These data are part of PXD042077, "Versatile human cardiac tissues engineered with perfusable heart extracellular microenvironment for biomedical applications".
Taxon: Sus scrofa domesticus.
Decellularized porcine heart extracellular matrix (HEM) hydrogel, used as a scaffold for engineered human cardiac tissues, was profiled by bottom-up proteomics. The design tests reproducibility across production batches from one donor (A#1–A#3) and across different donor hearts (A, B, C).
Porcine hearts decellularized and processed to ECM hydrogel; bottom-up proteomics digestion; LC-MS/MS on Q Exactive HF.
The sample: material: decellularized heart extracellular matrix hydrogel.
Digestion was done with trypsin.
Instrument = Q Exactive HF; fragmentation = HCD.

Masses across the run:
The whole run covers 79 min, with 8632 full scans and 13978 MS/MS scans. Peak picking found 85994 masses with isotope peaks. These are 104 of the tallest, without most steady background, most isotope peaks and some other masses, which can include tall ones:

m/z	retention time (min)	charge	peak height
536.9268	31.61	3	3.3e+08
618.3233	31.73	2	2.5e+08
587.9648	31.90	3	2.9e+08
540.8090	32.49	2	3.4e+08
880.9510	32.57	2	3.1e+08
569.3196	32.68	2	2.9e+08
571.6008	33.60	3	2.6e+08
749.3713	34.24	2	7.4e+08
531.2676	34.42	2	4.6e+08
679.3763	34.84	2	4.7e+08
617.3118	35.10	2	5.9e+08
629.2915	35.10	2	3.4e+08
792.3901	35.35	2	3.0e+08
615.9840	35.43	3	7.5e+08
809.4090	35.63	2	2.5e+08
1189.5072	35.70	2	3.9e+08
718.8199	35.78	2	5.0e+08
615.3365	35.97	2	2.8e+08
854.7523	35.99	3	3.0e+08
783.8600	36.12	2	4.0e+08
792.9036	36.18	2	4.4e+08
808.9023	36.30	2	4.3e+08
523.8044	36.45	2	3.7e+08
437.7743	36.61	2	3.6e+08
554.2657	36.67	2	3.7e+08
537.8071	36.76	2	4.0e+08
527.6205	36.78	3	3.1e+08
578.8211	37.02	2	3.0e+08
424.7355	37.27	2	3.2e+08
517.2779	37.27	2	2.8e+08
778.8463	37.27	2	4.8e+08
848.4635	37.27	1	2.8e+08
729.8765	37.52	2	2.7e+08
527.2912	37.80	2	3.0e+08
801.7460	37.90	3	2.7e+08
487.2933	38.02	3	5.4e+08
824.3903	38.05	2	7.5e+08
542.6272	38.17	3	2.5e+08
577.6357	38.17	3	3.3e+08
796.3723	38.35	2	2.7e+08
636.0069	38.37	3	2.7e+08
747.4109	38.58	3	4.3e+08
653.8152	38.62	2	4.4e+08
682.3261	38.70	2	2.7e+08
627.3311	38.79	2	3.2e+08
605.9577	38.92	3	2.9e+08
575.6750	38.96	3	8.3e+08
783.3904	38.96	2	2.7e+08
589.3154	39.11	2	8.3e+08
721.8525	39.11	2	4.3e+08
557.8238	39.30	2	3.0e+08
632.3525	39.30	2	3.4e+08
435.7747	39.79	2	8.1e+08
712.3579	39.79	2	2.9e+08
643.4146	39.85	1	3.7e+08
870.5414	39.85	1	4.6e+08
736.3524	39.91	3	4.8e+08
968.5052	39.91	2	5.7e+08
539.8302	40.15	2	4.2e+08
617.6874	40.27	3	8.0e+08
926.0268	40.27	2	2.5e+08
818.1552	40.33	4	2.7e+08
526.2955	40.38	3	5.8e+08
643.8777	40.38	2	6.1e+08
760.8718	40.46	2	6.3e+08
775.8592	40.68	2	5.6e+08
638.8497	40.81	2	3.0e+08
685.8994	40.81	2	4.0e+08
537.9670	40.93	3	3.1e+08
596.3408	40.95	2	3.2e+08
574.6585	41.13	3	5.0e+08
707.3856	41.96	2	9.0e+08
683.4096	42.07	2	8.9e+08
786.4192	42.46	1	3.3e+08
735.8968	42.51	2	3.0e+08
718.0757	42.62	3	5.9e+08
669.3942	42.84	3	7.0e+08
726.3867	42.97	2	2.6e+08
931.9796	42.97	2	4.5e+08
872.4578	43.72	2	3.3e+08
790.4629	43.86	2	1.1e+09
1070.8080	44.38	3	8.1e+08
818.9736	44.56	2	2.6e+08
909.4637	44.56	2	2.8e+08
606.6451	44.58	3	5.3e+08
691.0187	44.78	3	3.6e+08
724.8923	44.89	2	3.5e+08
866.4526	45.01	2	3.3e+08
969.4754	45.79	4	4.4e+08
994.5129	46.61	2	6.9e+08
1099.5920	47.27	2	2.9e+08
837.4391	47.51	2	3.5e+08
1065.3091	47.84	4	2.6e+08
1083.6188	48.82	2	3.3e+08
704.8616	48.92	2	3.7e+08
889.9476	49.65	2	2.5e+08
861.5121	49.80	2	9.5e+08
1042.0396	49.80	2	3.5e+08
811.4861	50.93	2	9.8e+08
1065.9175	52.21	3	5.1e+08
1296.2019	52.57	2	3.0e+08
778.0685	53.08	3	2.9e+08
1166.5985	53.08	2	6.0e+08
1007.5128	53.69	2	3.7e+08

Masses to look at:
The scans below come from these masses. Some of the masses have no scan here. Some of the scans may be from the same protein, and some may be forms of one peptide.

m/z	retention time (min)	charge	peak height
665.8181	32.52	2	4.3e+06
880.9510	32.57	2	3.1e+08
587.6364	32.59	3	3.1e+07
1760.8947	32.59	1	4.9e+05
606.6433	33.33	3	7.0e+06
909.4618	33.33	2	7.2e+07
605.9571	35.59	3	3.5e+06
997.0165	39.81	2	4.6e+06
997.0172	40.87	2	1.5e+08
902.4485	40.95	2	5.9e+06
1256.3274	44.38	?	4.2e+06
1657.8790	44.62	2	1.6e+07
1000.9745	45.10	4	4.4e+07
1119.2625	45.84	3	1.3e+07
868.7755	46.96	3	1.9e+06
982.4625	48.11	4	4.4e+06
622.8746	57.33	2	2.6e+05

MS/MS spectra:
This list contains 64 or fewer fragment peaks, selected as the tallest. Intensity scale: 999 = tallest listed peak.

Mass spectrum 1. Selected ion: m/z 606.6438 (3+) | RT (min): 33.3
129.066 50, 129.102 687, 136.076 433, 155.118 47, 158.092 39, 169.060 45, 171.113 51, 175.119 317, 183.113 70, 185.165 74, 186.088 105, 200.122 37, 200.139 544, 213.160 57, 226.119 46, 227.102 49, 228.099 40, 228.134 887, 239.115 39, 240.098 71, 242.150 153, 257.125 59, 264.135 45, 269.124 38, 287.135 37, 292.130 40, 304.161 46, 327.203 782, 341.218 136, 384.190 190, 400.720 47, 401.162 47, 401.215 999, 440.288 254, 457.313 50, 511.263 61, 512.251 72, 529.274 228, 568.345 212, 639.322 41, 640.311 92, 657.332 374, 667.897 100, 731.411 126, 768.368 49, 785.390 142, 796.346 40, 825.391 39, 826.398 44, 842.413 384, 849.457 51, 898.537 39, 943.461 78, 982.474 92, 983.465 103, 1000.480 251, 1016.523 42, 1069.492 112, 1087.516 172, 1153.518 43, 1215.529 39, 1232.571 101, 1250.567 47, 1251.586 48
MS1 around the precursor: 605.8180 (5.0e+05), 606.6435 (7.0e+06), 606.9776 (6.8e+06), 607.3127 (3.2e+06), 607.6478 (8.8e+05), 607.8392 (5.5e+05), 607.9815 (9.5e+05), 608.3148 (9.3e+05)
Best match: (cam)-VAVLQYSGTGQQQPER 75%
Explained peaks: 175.119 is y1, 304.161 is y2, 401.215 is y3, 529.274 is y4, 657.332 is y5, 785.390 is y6, 842.413 is y7, 943.461 is y8, 1000.480 is y9, 1087.516 is y10, 1250.567 is y11, 228.134 is b2, 327.203 is b3, 440.288 is b4, 568.345 is b5, 731.411 is b6, 158.092 is y1-NH3, 287.135 is y2-NH3, 384.190 is y3-NH3, 511.263 is y4-H2O, 512.251 is y4-NH3, 639.322 is y5-H2O, 640.311 is y5-NH3, 768.368 is y6-NH3, 825.391 is y7-NH3, 982.474 is y9-H2O, 1232.571 is y11-H2O, 129.102 is a1, 200.139 is a2, 171.113 is internal AV, 185.165 is internal VL-CO, 186.088 is internal GQ, 213.160 is internal VL, 226.119 is internal QP, 227.102 is internal PE, 242.150 is internal LQ, 257.125 is internal QQ, 264.135 is internal QY-CO, 292.130 is internal QY, 341.218 is internal VLQ, 136.076 is Imm-Y

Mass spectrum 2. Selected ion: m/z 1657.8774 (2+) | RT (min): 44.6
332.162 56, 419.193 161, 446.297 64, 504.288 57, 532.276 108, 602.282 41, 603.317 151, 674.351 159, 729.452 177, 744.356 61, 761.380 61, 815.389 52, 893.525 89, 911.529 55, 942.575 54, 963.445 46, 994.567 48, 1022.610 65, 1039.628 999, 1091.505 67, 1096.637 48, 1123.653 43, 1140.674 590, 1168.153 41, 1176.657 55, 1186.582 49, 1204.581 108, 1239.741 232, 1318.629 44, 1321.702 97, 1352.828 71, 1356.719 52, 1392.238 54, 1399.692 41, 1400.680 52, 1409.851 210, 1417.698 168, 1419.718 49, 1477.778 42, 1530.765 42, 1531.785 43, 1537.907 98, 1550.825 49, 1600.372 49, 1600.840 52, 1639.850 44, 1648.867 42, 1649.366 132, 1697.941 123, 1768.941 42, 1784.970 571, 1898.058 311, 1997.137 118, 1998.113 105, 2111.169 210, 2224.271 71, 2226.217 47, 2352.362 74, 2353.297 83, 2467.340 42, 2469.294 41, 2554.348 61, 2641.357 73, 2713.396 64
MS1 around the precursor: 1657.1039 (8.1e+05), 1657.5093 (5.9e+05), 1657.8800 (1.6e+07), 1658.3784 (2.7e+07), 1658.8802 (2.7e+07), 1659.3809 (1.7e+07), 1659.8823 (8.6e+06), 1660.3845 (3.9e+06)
Best match: DVFGLAASSDQLNVISC(cam)QGLVTPGRP(ox)GISLVK 70%
Explained peaks: 446.297 is y4, 729.452 is y7, 942.575 is y9, 1039.628 is y10, 1140.674 is y11, 1239.741 is y12, 1352.828 is y13, 1409.851 is y14, 1537.907 is y15, 1697.941 is y16, 1784.970 is y17, 1898.058 is y18, 1997.137 is y19, 2111.169 is y20, 2224.271 is y21, 1176.657 is y22++, 2467.340 is y23, 2554.348 is y24, 1356.719 is y26++, 1392.238 is y27++, 1550.825 is y30++, 1600.372 is y31++, 419.193 is b4, 532.276 is b5, 603.317 is b6, 674.351 is b7, 761.380 is b8, 963.445 is b10, 1091.505 is b11, 1204.581 is b12, 1318.629 is b13, 1417.698 is b14, 1530.765 is b15, 1022.610 is y10-NH3, 1123.653 is y11-NH3, 1168.153 is y22-NH3++, 1186.582 is b12-H2O, 1399.692 is b14-H2O, 1400.680 is b14-NH3, 1648.867 is prec-H2O++, 1649.366 is prec-NH3++

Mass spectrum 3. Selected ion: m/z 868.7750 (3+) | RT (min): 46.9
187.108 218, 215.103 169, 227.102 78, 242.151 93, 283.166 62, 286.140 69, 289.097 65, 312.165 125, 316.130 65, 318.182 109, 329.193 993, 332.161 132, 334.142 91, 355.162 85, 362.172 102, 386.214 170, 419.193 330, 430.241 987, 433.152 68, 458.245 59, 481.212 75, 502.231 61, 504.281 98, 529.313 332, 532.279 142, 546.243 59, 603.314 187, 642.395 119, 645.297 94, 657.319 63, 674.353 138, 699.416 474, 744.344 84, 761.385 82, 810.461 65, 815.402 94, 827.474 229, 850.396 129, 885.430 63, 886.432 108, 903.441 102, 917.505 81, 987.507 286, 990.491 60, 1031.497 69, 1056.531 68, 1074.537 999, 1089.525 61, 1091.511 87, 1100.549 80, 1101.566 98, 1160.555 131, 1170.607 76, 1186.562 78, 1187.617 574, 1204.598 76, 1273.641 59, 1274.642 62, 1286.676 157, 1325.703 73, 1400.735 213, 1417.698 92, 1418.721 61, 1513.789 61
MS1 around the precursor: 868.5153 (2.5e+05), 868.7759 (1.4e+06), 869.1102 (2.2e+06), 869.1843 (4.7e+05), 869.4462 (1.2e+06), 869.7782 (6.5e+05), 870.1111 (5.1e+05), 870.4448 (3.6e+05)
Best match: DVFGLAASSDQLNVISC(cam)QGLVTPGR 99%
Explained peaks: 329.193 is y3, 430.241 is y4, 529.313 is y5, 642.395 is y6, 699.416 is y7, 827.474 is y8, 987.507 is y9, 1074.537 is y10, 1187.617 is y11, 1400.735 is y13, 215.103 is b2, 362.172 is b3, 419.193 is b4, 532.279 is b5, 603.314 is b6, 674.353 is b7, 761.385 is b8, 1091.511 is b11, 1204.598 is b12, 1417.698 is b14, 312.165 is y3-NH3, 1056.531 is y10-H2O, 187.108 is a2, 504.281 is a5, 242.151 is internal QL, 289.097 is internal C(cam)Q, 318.182 is internal FGL, 433.152 is internal SC(cam)QG

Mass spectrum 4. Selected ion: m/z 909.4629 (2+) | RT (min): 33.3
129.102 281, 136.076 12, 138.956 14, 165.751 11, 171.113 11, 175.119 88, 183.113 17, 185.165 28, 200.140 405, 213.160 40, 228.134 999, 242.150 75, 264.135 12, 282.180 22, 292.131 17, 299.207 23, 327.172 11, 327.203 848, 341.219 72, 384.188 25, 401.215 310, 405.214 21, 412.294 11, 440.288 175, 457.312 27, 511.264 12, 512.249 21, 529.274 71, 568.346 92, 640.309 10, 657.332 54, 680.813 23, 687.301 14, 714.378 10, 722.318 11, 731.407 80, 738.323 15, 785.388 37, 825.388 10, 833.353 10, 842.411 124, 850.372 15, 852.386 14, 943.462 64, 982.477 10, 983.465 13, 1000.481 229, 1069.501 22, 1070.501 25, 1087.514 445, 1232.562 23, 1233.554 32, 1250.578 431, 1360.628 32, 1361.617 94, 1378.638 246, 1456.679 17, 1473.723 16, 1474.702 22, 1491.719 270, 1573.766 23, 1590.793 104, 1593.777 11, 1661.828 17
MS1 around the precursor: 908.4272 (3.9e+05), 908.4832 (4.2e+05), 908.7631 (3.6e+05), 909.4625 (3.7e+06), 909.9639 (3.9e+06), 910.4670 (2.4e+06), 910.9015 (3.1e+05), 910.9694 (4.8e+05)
Best match: (cam)-VAVLQYSGTGQQQPER 85%
Explained peaks: 175.119 is y1, 401.215 is y3, 529.274 is y4, 657.332 is y5, 785.388 is y6, 842.411 is y7, 943.462 is y8, 1000.481 is y9, 1087.514 is y10, 1250.578 is y11, 1378.638 is y12, 1491.719 is y13, 1590.793 is y14, 1661.828 is y15, 228.134 is b2, 327.203 is b3, 440.288 is b4, 568.346 is b5, 731.407 is b6, 384.188 is y3-NH3, 511.264 is y4-H2O, 512.249 is y4-NH3, 640.309 is y5-NH3, 825.388 is y7-NH3, 982.477 is y9-H2O, 1069.501 is y10-H2O, 1232.562 is y11-H2O, 1233.554 is y11-NH3, 1360.628 is y12-H2O, 1361.617 is y12-NH3, 680.813 is y12-H2O++, 1473.723 is y13-H2O, 1474.702 is y13-NH3, 1573.766 is y14-NH3, 714.378 is b6-NH3, 129.102 is a1, 200.140 is a2, 299.207 is a3, 412.294 is a4, 171.113 is internal AV, 185.165 is internal VL-CO, 213.160 is internal VL, 242.150 is internal LQ, 264.135 is internal QY-CO, 292.131 is internal QY, 341.219 is internal VLQ, 405.214 is internal LQY, 136.076 is Imm-Y, 1070.501 is y10-H2O isotope

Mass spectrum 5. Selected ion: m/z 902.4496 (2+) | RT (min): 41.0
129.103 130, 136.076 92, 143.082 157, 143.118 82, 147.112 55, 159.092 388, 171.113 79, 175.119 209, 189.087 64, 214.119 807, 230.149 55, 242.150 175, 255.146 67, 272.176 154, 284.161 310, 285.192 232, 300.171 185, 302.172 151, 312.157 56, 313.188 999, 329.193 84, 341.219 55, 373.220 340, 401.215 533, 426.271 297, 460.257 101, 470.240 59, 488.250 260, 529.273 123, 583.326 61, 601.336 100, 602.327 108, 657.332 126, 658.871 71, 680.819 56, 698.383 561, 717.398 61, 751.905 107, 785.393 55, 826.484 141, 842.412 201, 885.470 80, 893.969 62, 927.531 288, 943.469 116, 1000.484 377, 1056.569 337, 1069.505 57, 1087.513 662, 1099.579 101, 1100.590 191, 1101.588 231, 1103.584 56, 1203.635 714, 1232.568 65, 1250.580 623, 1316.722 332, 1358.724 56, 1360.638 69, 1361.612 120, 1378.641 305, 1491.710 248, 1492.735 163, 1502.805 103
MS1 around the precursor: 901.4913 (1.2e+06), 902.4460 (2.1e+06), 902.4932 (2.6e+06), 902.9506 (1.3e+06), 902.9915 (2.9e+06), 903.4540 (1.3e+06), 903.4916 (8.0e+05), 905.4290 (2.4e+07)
Relative to scan 4, the neutral mass is about 14.03 Da lighter. Recurring here: that scan's y5, y6, y7, y9, y10, y11, y12 and y13. Shifted by that mass: scan 4's b4 to 426.271.
Best match: (carb)-VAVLQYSGTGQQQPER 85%
Explained peaks: 175.119 is y1, 401.215 is y3, 529.273 is y4, 657.332 is y5, 785.393 is y6, 842.412 is y7, 1000.484 is y9, 1087.513 is y10, 1250.580 is y11, 1378.641 is y12, 1491.710 is y13, 143.082 is b1, 214.119 is b2, 313.188 is b3, 426.271 is b4, 717.398 is b6, 1069.505 is y10-H2O, 1232.568 is y11-H2O, 1361.612 is y12-NH3, 680.819 is y12-H2O++, 285.192 is a3, 143.118 is internal AV-CO, 171.113 is internal AV, 242.150 is internal LQ, 341.219 is internal VLQ, 136.076 is Imm-Y

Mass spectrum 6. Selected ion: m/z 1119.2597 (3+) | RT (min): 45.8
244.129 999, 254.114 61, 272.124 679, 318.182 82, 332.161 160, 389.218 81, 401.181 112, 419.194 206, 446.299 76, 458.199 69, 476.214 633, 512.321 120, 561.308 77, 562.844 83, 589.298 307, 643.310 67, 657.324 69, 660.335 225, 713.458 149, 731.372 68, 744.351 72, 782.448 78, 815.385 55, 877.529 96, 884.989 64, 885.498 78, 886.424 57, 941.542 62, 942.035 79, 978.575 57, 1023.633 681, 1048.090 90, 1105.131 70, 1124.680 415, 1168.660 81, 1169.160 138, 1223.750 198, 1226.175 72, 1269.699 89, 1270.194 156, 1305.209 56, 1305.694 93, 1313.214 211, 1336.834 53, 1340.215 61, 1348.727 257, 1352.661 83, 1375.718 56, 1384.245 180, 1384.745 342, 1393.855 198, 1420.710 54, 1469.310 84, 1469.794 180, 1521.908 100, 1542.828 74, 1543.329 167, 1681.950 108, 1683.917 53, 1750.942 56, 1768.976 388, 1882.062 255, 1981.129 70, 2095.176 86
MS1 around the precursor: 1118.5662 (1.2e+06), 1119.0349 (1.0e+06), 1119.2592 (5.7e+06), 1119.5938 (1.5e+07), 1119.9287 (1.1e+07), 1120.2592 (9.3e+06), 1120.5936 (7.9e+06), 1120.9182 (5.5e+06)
Best match: (cam)-DVFGLAASSDQLNVISC(cam)QGLVTPGRPGISLVK 70%
Explained peaks: 446.299 is y4, 713.458 is y7, 1023.633 is y10, 512.321 is y10++, 1124.680 is y11, 562.844 is y11++, 1223.750 is y12, 1336.834 is y13, 1393.855 is y14, 1521.908 is y15, 1681.950 is y16, 1768.976 is y17, 884.989 is y17++, 1882.062 is y18, 941.542 is y18++, 1981.129 is y19, 2095.176 is y20, 1048.090 is y20++, 1168.660 is y22++, 1226.175 is y23++, 1269.699 is y24++, 1313.214 is y25++, 1348.727 is y26++, 1384.245 is y27++, 1469.310 is y29++, 1542.828 is y30++, 272.124 is b2, 419.194 is b3, 476.214 is b4, 589.298 is b5, 660.335 is b6, 731.372 is b7, 1340.215 is y26-NH3++, 254.114 is b2-H2O, 401.181 is b3-H2O, 458.199 is b4-H2O, 244.129 is a2, 561.308 is a5, 318.182 is internal FGL, 389.218 is internal FGLA, 885.498 is y17++ isotope, 1169.160 is y22++ isotope, 1270.194 is y24++ isotope, 1384.745 is y27++ isotope, 1543.329 is y30++ isotope

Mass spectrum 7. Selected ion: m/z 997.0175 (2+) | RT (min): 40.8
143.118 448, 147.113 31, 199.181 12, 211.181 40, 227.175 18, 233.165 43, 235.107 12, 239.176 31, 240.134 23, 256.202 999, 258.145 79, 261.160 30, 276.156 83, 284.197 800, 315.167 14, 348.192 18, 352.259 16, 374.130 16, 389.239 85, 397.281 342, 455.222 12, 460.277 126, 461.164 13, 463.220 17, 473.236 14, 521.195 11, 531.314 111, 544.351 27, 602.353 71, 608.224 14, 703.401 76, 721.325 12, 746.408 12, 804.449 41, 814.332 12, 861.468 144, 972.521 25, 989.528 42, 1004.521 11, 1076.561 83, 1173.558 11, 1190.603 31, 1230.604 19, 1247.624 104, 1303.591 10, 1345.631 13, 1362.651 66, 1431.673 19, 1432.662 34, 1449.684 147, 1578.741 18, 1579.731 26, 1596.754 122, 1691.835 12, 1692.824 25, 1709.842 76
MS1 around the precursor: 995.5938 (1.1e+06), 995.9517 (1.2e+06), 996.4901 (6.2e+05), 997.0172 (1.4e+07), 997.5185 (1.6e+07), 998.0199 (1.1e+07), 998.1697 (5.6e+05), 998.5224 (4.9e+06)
Best match: (cam)-LLLFSDGNSQGTTAAAIEK 65%
Explained peaks: 147.113 is y1, 276.156 is y2, 389.239 is y3, 460.277 is y4, 531.314 is y5, 602.353 is y6, 703.401 is y7, 804.449 is y8, 861.468 is y9, 989.528 is y10, 1076.561 is y11, 1190.603 is y12, 1247.624 is y13, 1362.651 is y14, 1449.684 is y15, 1596.754 is y16, 1709.842 is y17, 284.197 is b2, 397.281 is b3, 544.351 is b4, 746.408 is b6, 258.145 is y2-H2O, 1230.604 is y13-NH3, 1345.631 is y14-NH3, 1431.673 is y15-H2O, 1432.662 is y15-NH3, 1578.741 is y16-H2O, 1579.731 is y16-NH3, 1691.835 is y17-H2O, 1692.824 is y17-NH3, 143.118 is a1, 256.202 is a2, 199.181 is internal LL-CO, 227.175 is internal LL, 233.165 is internal LF-CO, 235.107 is internal FS, 261.160 is internal LF, 315.167 is internal TAAA, 348.192 is internal LFS, 374.130 is internal SDGN, 463.220 is internal LFSD

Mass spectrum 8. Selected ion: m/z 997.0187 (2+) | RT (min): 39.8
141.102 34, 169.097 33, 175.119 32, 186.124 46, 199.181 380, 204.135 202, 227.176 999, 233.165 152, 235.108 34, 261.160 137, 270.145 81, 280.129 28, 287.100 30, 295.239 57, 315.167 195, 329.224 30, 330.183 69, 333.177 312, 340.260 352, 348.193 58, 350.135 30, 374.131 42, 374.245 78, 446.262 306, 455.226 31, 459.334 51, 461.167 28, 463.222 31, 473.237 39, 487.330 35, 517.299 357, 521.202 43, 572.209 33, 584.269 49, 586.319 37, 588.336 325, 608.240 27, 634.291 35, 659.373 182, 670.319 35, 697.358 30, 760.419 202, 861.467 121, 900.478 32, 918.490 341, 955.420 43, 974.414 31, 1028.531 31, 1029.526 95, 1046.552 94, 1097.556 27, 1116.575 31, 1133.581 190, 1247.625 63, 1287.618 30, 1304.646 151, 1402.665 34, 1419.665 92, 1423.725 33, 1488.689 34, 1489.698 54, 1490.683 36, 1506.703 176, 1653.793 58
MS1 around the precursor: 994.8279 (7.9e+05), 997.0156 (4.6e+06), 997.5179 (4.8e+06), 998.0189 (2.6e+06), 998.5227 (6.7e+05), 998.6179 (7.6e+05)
Best match: LLLFSDGNSQGTTAAAIEK(cam) 75%
Explained peaks: 204.135 is y1, 333.177 is y2, 446.262 is y3, 517.299 is y4, 588.336 is y5, 659.373 is y6, 760.419 is y7, 861.467 is y8, 918.490 is y9, 1046.552 is y10, 1133.581 is y11, 1247.625 is y12, 1304.646 is y13, 1419.665 is y14, 1506.703 is y15, 227.176 is b2, 340.260 is b3, 487.330 is b4, 186.124 is y1-H2O, 315.167 is y2-H2O, 900.478 is y9-H2O, 1028.531 is y10-H2O, 1029.526 is y10-NH3, 1287.618 is y13-NH3, 1488.689 is y15-H2O, 199.181 is a2, 459.334 is a4, 233.165 is internal LF-CO, 235.108 is internal FS, 261.160 is internal LF, 287.100 is internal DGN, 330.183 is internal LFS-H2O, 348.193 is internal LFS, 350.135 is internal FSD, 374.131 is internal SDGN, 374.245 is internal LLF, 463.222 is internal LFSD, 1489.698 is y15-H2O isotope

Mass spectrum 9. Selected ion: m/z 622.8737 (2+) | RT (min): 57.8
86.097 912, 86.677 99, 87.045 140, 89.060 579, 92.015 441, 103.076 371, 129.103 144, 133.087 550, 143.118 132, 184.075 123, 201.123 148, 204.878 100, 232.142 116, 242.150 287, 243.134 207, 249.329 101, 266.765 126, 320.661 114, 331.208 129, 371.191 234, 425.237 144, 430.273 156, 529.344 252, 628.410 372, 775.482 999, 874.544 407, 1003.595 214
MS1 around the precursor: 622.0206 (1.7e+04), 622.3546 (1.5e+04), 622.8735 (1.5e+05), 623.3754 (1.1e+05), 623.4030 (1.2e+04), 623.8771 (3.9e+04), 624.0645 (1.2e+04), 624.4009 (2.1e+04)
Best match: AGLEVFVVVVGR 99%
Explained peaks: 232.142 is y2, 331.208 is y3, 430.273 is y4, 529.344 is y5, 628.410 is y6, 775.482 is y7, 874.544 is y8, 1003.595 is y9, 242.150 is b3, 371.191 is b4, 243.134 is internal LE, 86.097 is Imm-L/I

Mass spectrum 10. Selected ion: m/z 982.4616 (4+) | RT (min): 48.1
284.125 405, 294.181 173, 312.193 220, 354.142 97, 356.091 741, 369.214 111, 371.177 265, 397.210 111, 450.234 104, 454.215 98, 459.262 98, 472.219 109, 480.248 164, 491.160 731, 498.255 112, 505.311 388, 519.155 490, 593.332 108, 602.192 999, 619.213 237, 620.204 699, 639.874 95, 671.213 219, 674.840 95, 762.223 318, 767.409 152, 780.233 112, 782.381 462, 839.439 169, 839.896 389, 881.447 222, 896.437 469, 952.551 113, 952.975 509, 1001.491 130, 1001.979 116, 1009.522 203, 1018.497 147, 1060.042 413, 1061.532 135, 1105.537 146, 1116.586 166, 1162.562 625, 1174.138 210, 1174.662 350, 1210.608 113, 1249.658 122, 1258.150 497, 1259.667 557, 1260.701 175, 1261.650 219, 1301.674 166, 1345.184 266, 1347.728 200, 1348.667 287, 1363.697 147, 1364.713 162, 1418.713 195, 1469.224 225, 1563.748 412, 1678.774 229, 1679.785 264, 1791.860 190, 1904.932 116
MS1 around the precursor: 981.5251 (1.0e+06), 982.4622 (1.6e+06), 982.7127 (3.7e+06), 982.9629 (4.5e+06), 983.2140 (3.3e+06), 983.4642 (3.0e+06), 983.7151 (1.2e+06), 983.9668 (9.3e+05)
Best match: no confident match

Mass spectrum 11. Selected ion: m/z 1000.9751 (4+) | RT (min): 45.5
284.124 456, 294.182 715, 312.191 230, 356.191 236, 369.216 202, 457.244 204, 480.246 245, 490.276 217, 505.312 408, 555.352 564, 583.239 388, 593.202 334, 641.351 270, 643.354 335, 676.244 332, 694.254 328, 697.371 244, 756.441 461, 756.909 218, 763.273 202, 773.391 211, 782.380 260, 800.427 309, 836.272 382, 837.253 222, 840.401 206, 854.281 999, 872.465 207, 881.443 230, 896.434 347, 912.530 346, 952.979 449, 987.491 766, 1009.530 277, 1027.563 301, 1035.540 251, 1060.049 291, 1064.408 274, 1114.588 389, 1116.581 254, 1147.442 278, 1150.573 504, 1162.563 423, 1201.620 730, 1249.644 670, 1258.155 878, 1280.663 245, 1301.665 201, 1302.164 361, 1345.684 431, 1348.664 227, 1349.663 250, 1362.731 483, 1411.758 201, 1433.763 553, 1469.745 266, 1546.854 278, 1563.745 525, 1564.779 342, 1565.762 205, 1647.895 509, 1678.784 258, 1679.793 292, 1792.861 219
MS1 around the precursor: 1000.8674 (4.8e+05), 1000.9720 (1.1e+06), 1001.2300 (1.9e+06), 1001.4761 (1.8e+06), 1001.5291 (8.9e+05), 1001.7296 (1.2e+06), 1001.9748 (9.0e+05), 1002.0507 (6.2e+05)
Best match: unassigned

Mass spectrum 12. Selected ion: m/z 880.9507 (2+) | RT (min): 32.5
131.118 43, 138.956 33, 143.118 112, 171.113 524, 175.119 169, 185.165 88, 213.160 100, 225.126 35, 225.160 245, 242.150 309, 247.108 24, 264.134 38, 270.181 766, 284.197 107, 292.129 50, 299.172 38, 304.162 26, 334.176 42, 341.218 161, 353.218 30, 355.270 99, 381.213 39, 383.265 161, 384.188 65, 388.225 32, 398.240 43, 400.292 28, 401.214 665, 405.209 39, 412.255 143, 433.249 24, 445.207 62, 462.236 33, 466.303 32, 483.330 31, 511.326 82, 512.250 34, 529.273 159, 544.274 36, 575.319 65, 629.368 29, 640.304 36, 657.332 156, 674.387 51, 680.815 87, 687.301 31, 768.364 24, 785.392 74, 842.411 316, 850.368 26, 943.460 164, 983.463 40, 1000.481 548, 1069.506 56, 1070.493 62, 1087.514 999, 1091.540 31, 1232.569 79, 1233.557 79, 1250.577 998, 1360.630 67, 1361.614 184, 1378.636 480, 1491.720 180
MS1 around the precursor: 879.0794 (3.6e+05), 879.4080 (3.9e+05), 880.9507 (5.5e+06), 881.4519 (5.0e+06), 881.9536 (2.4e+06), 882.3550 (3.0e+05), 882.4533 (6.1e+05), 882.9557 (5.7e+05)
Compared with scan 4, this peptide measures about 57.02 Da lighter. Recurring here: that scan's y6, y7, y8, y9, y10, y11, y12 and y13. Shifted by that mass: scan 4's b2 to 171.113, b3 to 270.181, b4 to 383.265, b5 to 511.326, b6 to 674.387.
Best match: VAVLQYSGTGQQQPER 99%
Explained peaks: 175.119 is y1, 304.162 is y2, 401.214 is y3, 529.273 is y4, 657.332 is y5, 785.392 is y6, 842.411 is y7, 943.460 is y8, 1000.481 is y9, 1087.514 is y10, 1250.577 is y11, 1378.636 is y12, 1491.720 is y13, 171.113 is b2, 270.181 is b3, 383.265 is b4, 511.326 is b5, 674.387 is b6, 384.188 is y3-NH3, 512.250 is y4-NH3, 640.304 is y5-NH3, 768.364 is y6-NH3, 983.463 is y9-NH3, 1069.506 is y10-H2O, 1070.493 is y10-NH3, 1232.569 is y11-H2O, 1233.557 is y11-NH3, 1360.630 is y12-H2O, 1361.614 is y12-NH3, 680.815 is y12-H2O++, 143.118 is a2, 355.270 is a4, 483.330 is a5, 185.165 is internal VL-CO, 213.160 is internal VL, 242.150 is internal LQ, 264.134 is internal QY-CO, 284.197 is internal AVL, 292.129 is internal QY, 341.218 is internal VLQ, 412.255 is internal AVLQ

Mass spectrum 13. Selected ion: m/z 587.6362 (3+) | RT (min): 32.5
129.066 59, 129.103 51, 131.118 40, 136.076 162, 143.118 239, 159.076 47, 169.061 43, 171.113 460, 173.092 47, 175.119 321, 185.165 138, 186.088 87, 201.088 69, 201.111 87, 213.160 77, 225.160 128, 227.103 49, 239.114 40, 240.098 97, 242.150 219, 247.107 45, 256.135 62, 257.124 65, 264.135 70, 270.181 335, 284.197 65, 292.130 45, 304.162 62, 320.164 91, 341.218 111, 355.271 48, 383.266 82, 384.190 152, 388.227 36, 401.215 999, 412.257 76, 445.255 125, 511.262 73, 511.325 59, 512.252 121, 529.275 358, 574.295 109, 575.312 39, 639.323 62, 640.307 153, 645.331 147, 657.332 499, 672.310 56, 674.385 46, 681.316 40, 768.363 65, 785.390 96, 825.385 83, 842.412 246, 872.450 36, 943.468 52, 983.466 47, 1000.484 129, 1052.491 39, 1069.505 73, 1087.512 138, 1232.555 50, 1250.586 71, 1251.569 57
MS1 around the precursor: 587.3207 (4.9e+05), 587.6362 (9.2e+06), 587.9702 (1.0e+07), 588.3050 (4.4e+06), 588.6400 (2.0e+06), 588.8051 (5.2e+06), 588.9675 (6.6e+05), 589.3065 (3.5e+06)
The same neutral mass as scan 12, at another charge and at about the same time. Recurring here: scan 12's y4, y5, y6, y7, y8, y9, y10 and y11.
Best match: VAVLQYSGTGQQQPER 99%
Explained peaks: 175.119 is y1, 304.162 is y2, 401.215 is y3, 201.111 is y3++, 529.275 is y4, 657.332 is y5, 785.390 is y6, 842.412 is y7, 943.468 is y8, 1000.484 is y9, 1087.512 is y10, 1250.586 is y11, 171.113 is b2, 270.181 is b3, 383.266 is b4, 511.325 is b5, 674.385 is b6, 384.190 is y3-NH3, 511.262 is y4-H2O, 512.252 is y4-NH3, 256.135 is y4-H2O++, 639.323 is y5-H2O, 640.307 is y5-NH3, 320.164 is y5-H2O++, 768.363 is y6-NH3, 825.385 is y7-NH3, 1069.505 is y10-H2O, 1232.555 is y11-H2O, 143.118 is a2, 355.271 is a4, 159.076 is internal GT, 185.165 is internal VL-CO, 186.088 is internal GQ, 213.160 is internal VL, 227.103 is internal PE, 242.150 is internal LQ, 257.124 is internal QQ, 264.135 is internal QY-CO, 284.197 is internal AVL, 292.130 is internal QY, 341.218 is internal VLQ, 412.257 is internal AVLQ, 136.076 is Imm-Y

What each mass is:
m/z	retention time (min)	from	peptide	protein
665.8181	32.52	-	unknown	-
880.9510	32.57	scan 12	VAVLQYSGTGQQQPER	Collagen alpha-1(VI) chain (A0A480QX91)
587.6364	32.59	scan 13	VAVLQYSGTGQQQPER	Collagen alpha-1(VI) chain (A0A480QX91)
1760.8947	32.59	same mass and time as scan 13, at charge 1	VAVLQYSGTGQQQPER	Collagen alpha-1(VI) chain (A0A480QX91)
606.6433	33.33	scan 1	(cam)-VAVLQYSGTGQQQPER (uncertain)	Collagen alpha-1(VI) chain (A0A480QX91), if the peptide is right
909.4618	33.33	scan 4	(cam)-VAVLQYSGTGQQQPER	Collagen alpha-1(VI) chain (A0A480QX91)
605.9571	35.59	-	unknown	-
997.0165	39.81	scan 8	LLLFSDGNSQGTTAAAIEK(cam) (uncertain)	Collagen alpha-1(VI) chain (A0A480QX91), if the peptide is right
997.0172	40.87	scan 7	(cam)-LLLFSDGNSQGTTAAAIEK (uncertain)	Collagen alpha-1(VI) chain (A0A480QX91), if the peptide is right
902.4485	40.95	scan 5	(carb)-VAVLQYSGTGQQQPER	Collagen alpha-1(VI) chain (A0A480QX91)
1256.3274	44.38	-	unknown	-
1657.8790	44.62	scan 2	DVFGLAASSDQLNVISC(cam)QGLVTPGRP(ox)GISLVK (uncertain)	Collagen alpha-1(VI) chain (A0A480QX91), if the peptide is right
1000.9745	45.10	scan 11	unknown	-
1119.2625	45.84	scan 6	(cam)-DVFGLAASSDQLNVISC(cam)QGLVTPGRPGISLVK (uncertain)	Collagen alpha-1(VI) chain (A0A480QX91), if the peptide is right
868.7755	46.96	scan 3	DVFGLAASSDQLNVISC(cam)QGLVTPGR	Collagen alpha-1(VI) chain (A0A480QX91)
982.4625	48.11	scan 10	unknown	-
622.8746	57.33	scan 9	AGLEVFVVVVGR	Collagen alpha-1(VI) chain (A0A480QX91)

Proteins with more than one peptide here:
- Scans 3, 4, 5, 9, 12 and 13: 3 peptides of Collagen alpha-1(VI) chain (A0A480QX91). These scans cover residues 880-904, 994-1009 and 1086-1097 of its 1149 residues. Scans 1, 2, 6, 7 and 8 may belong here too.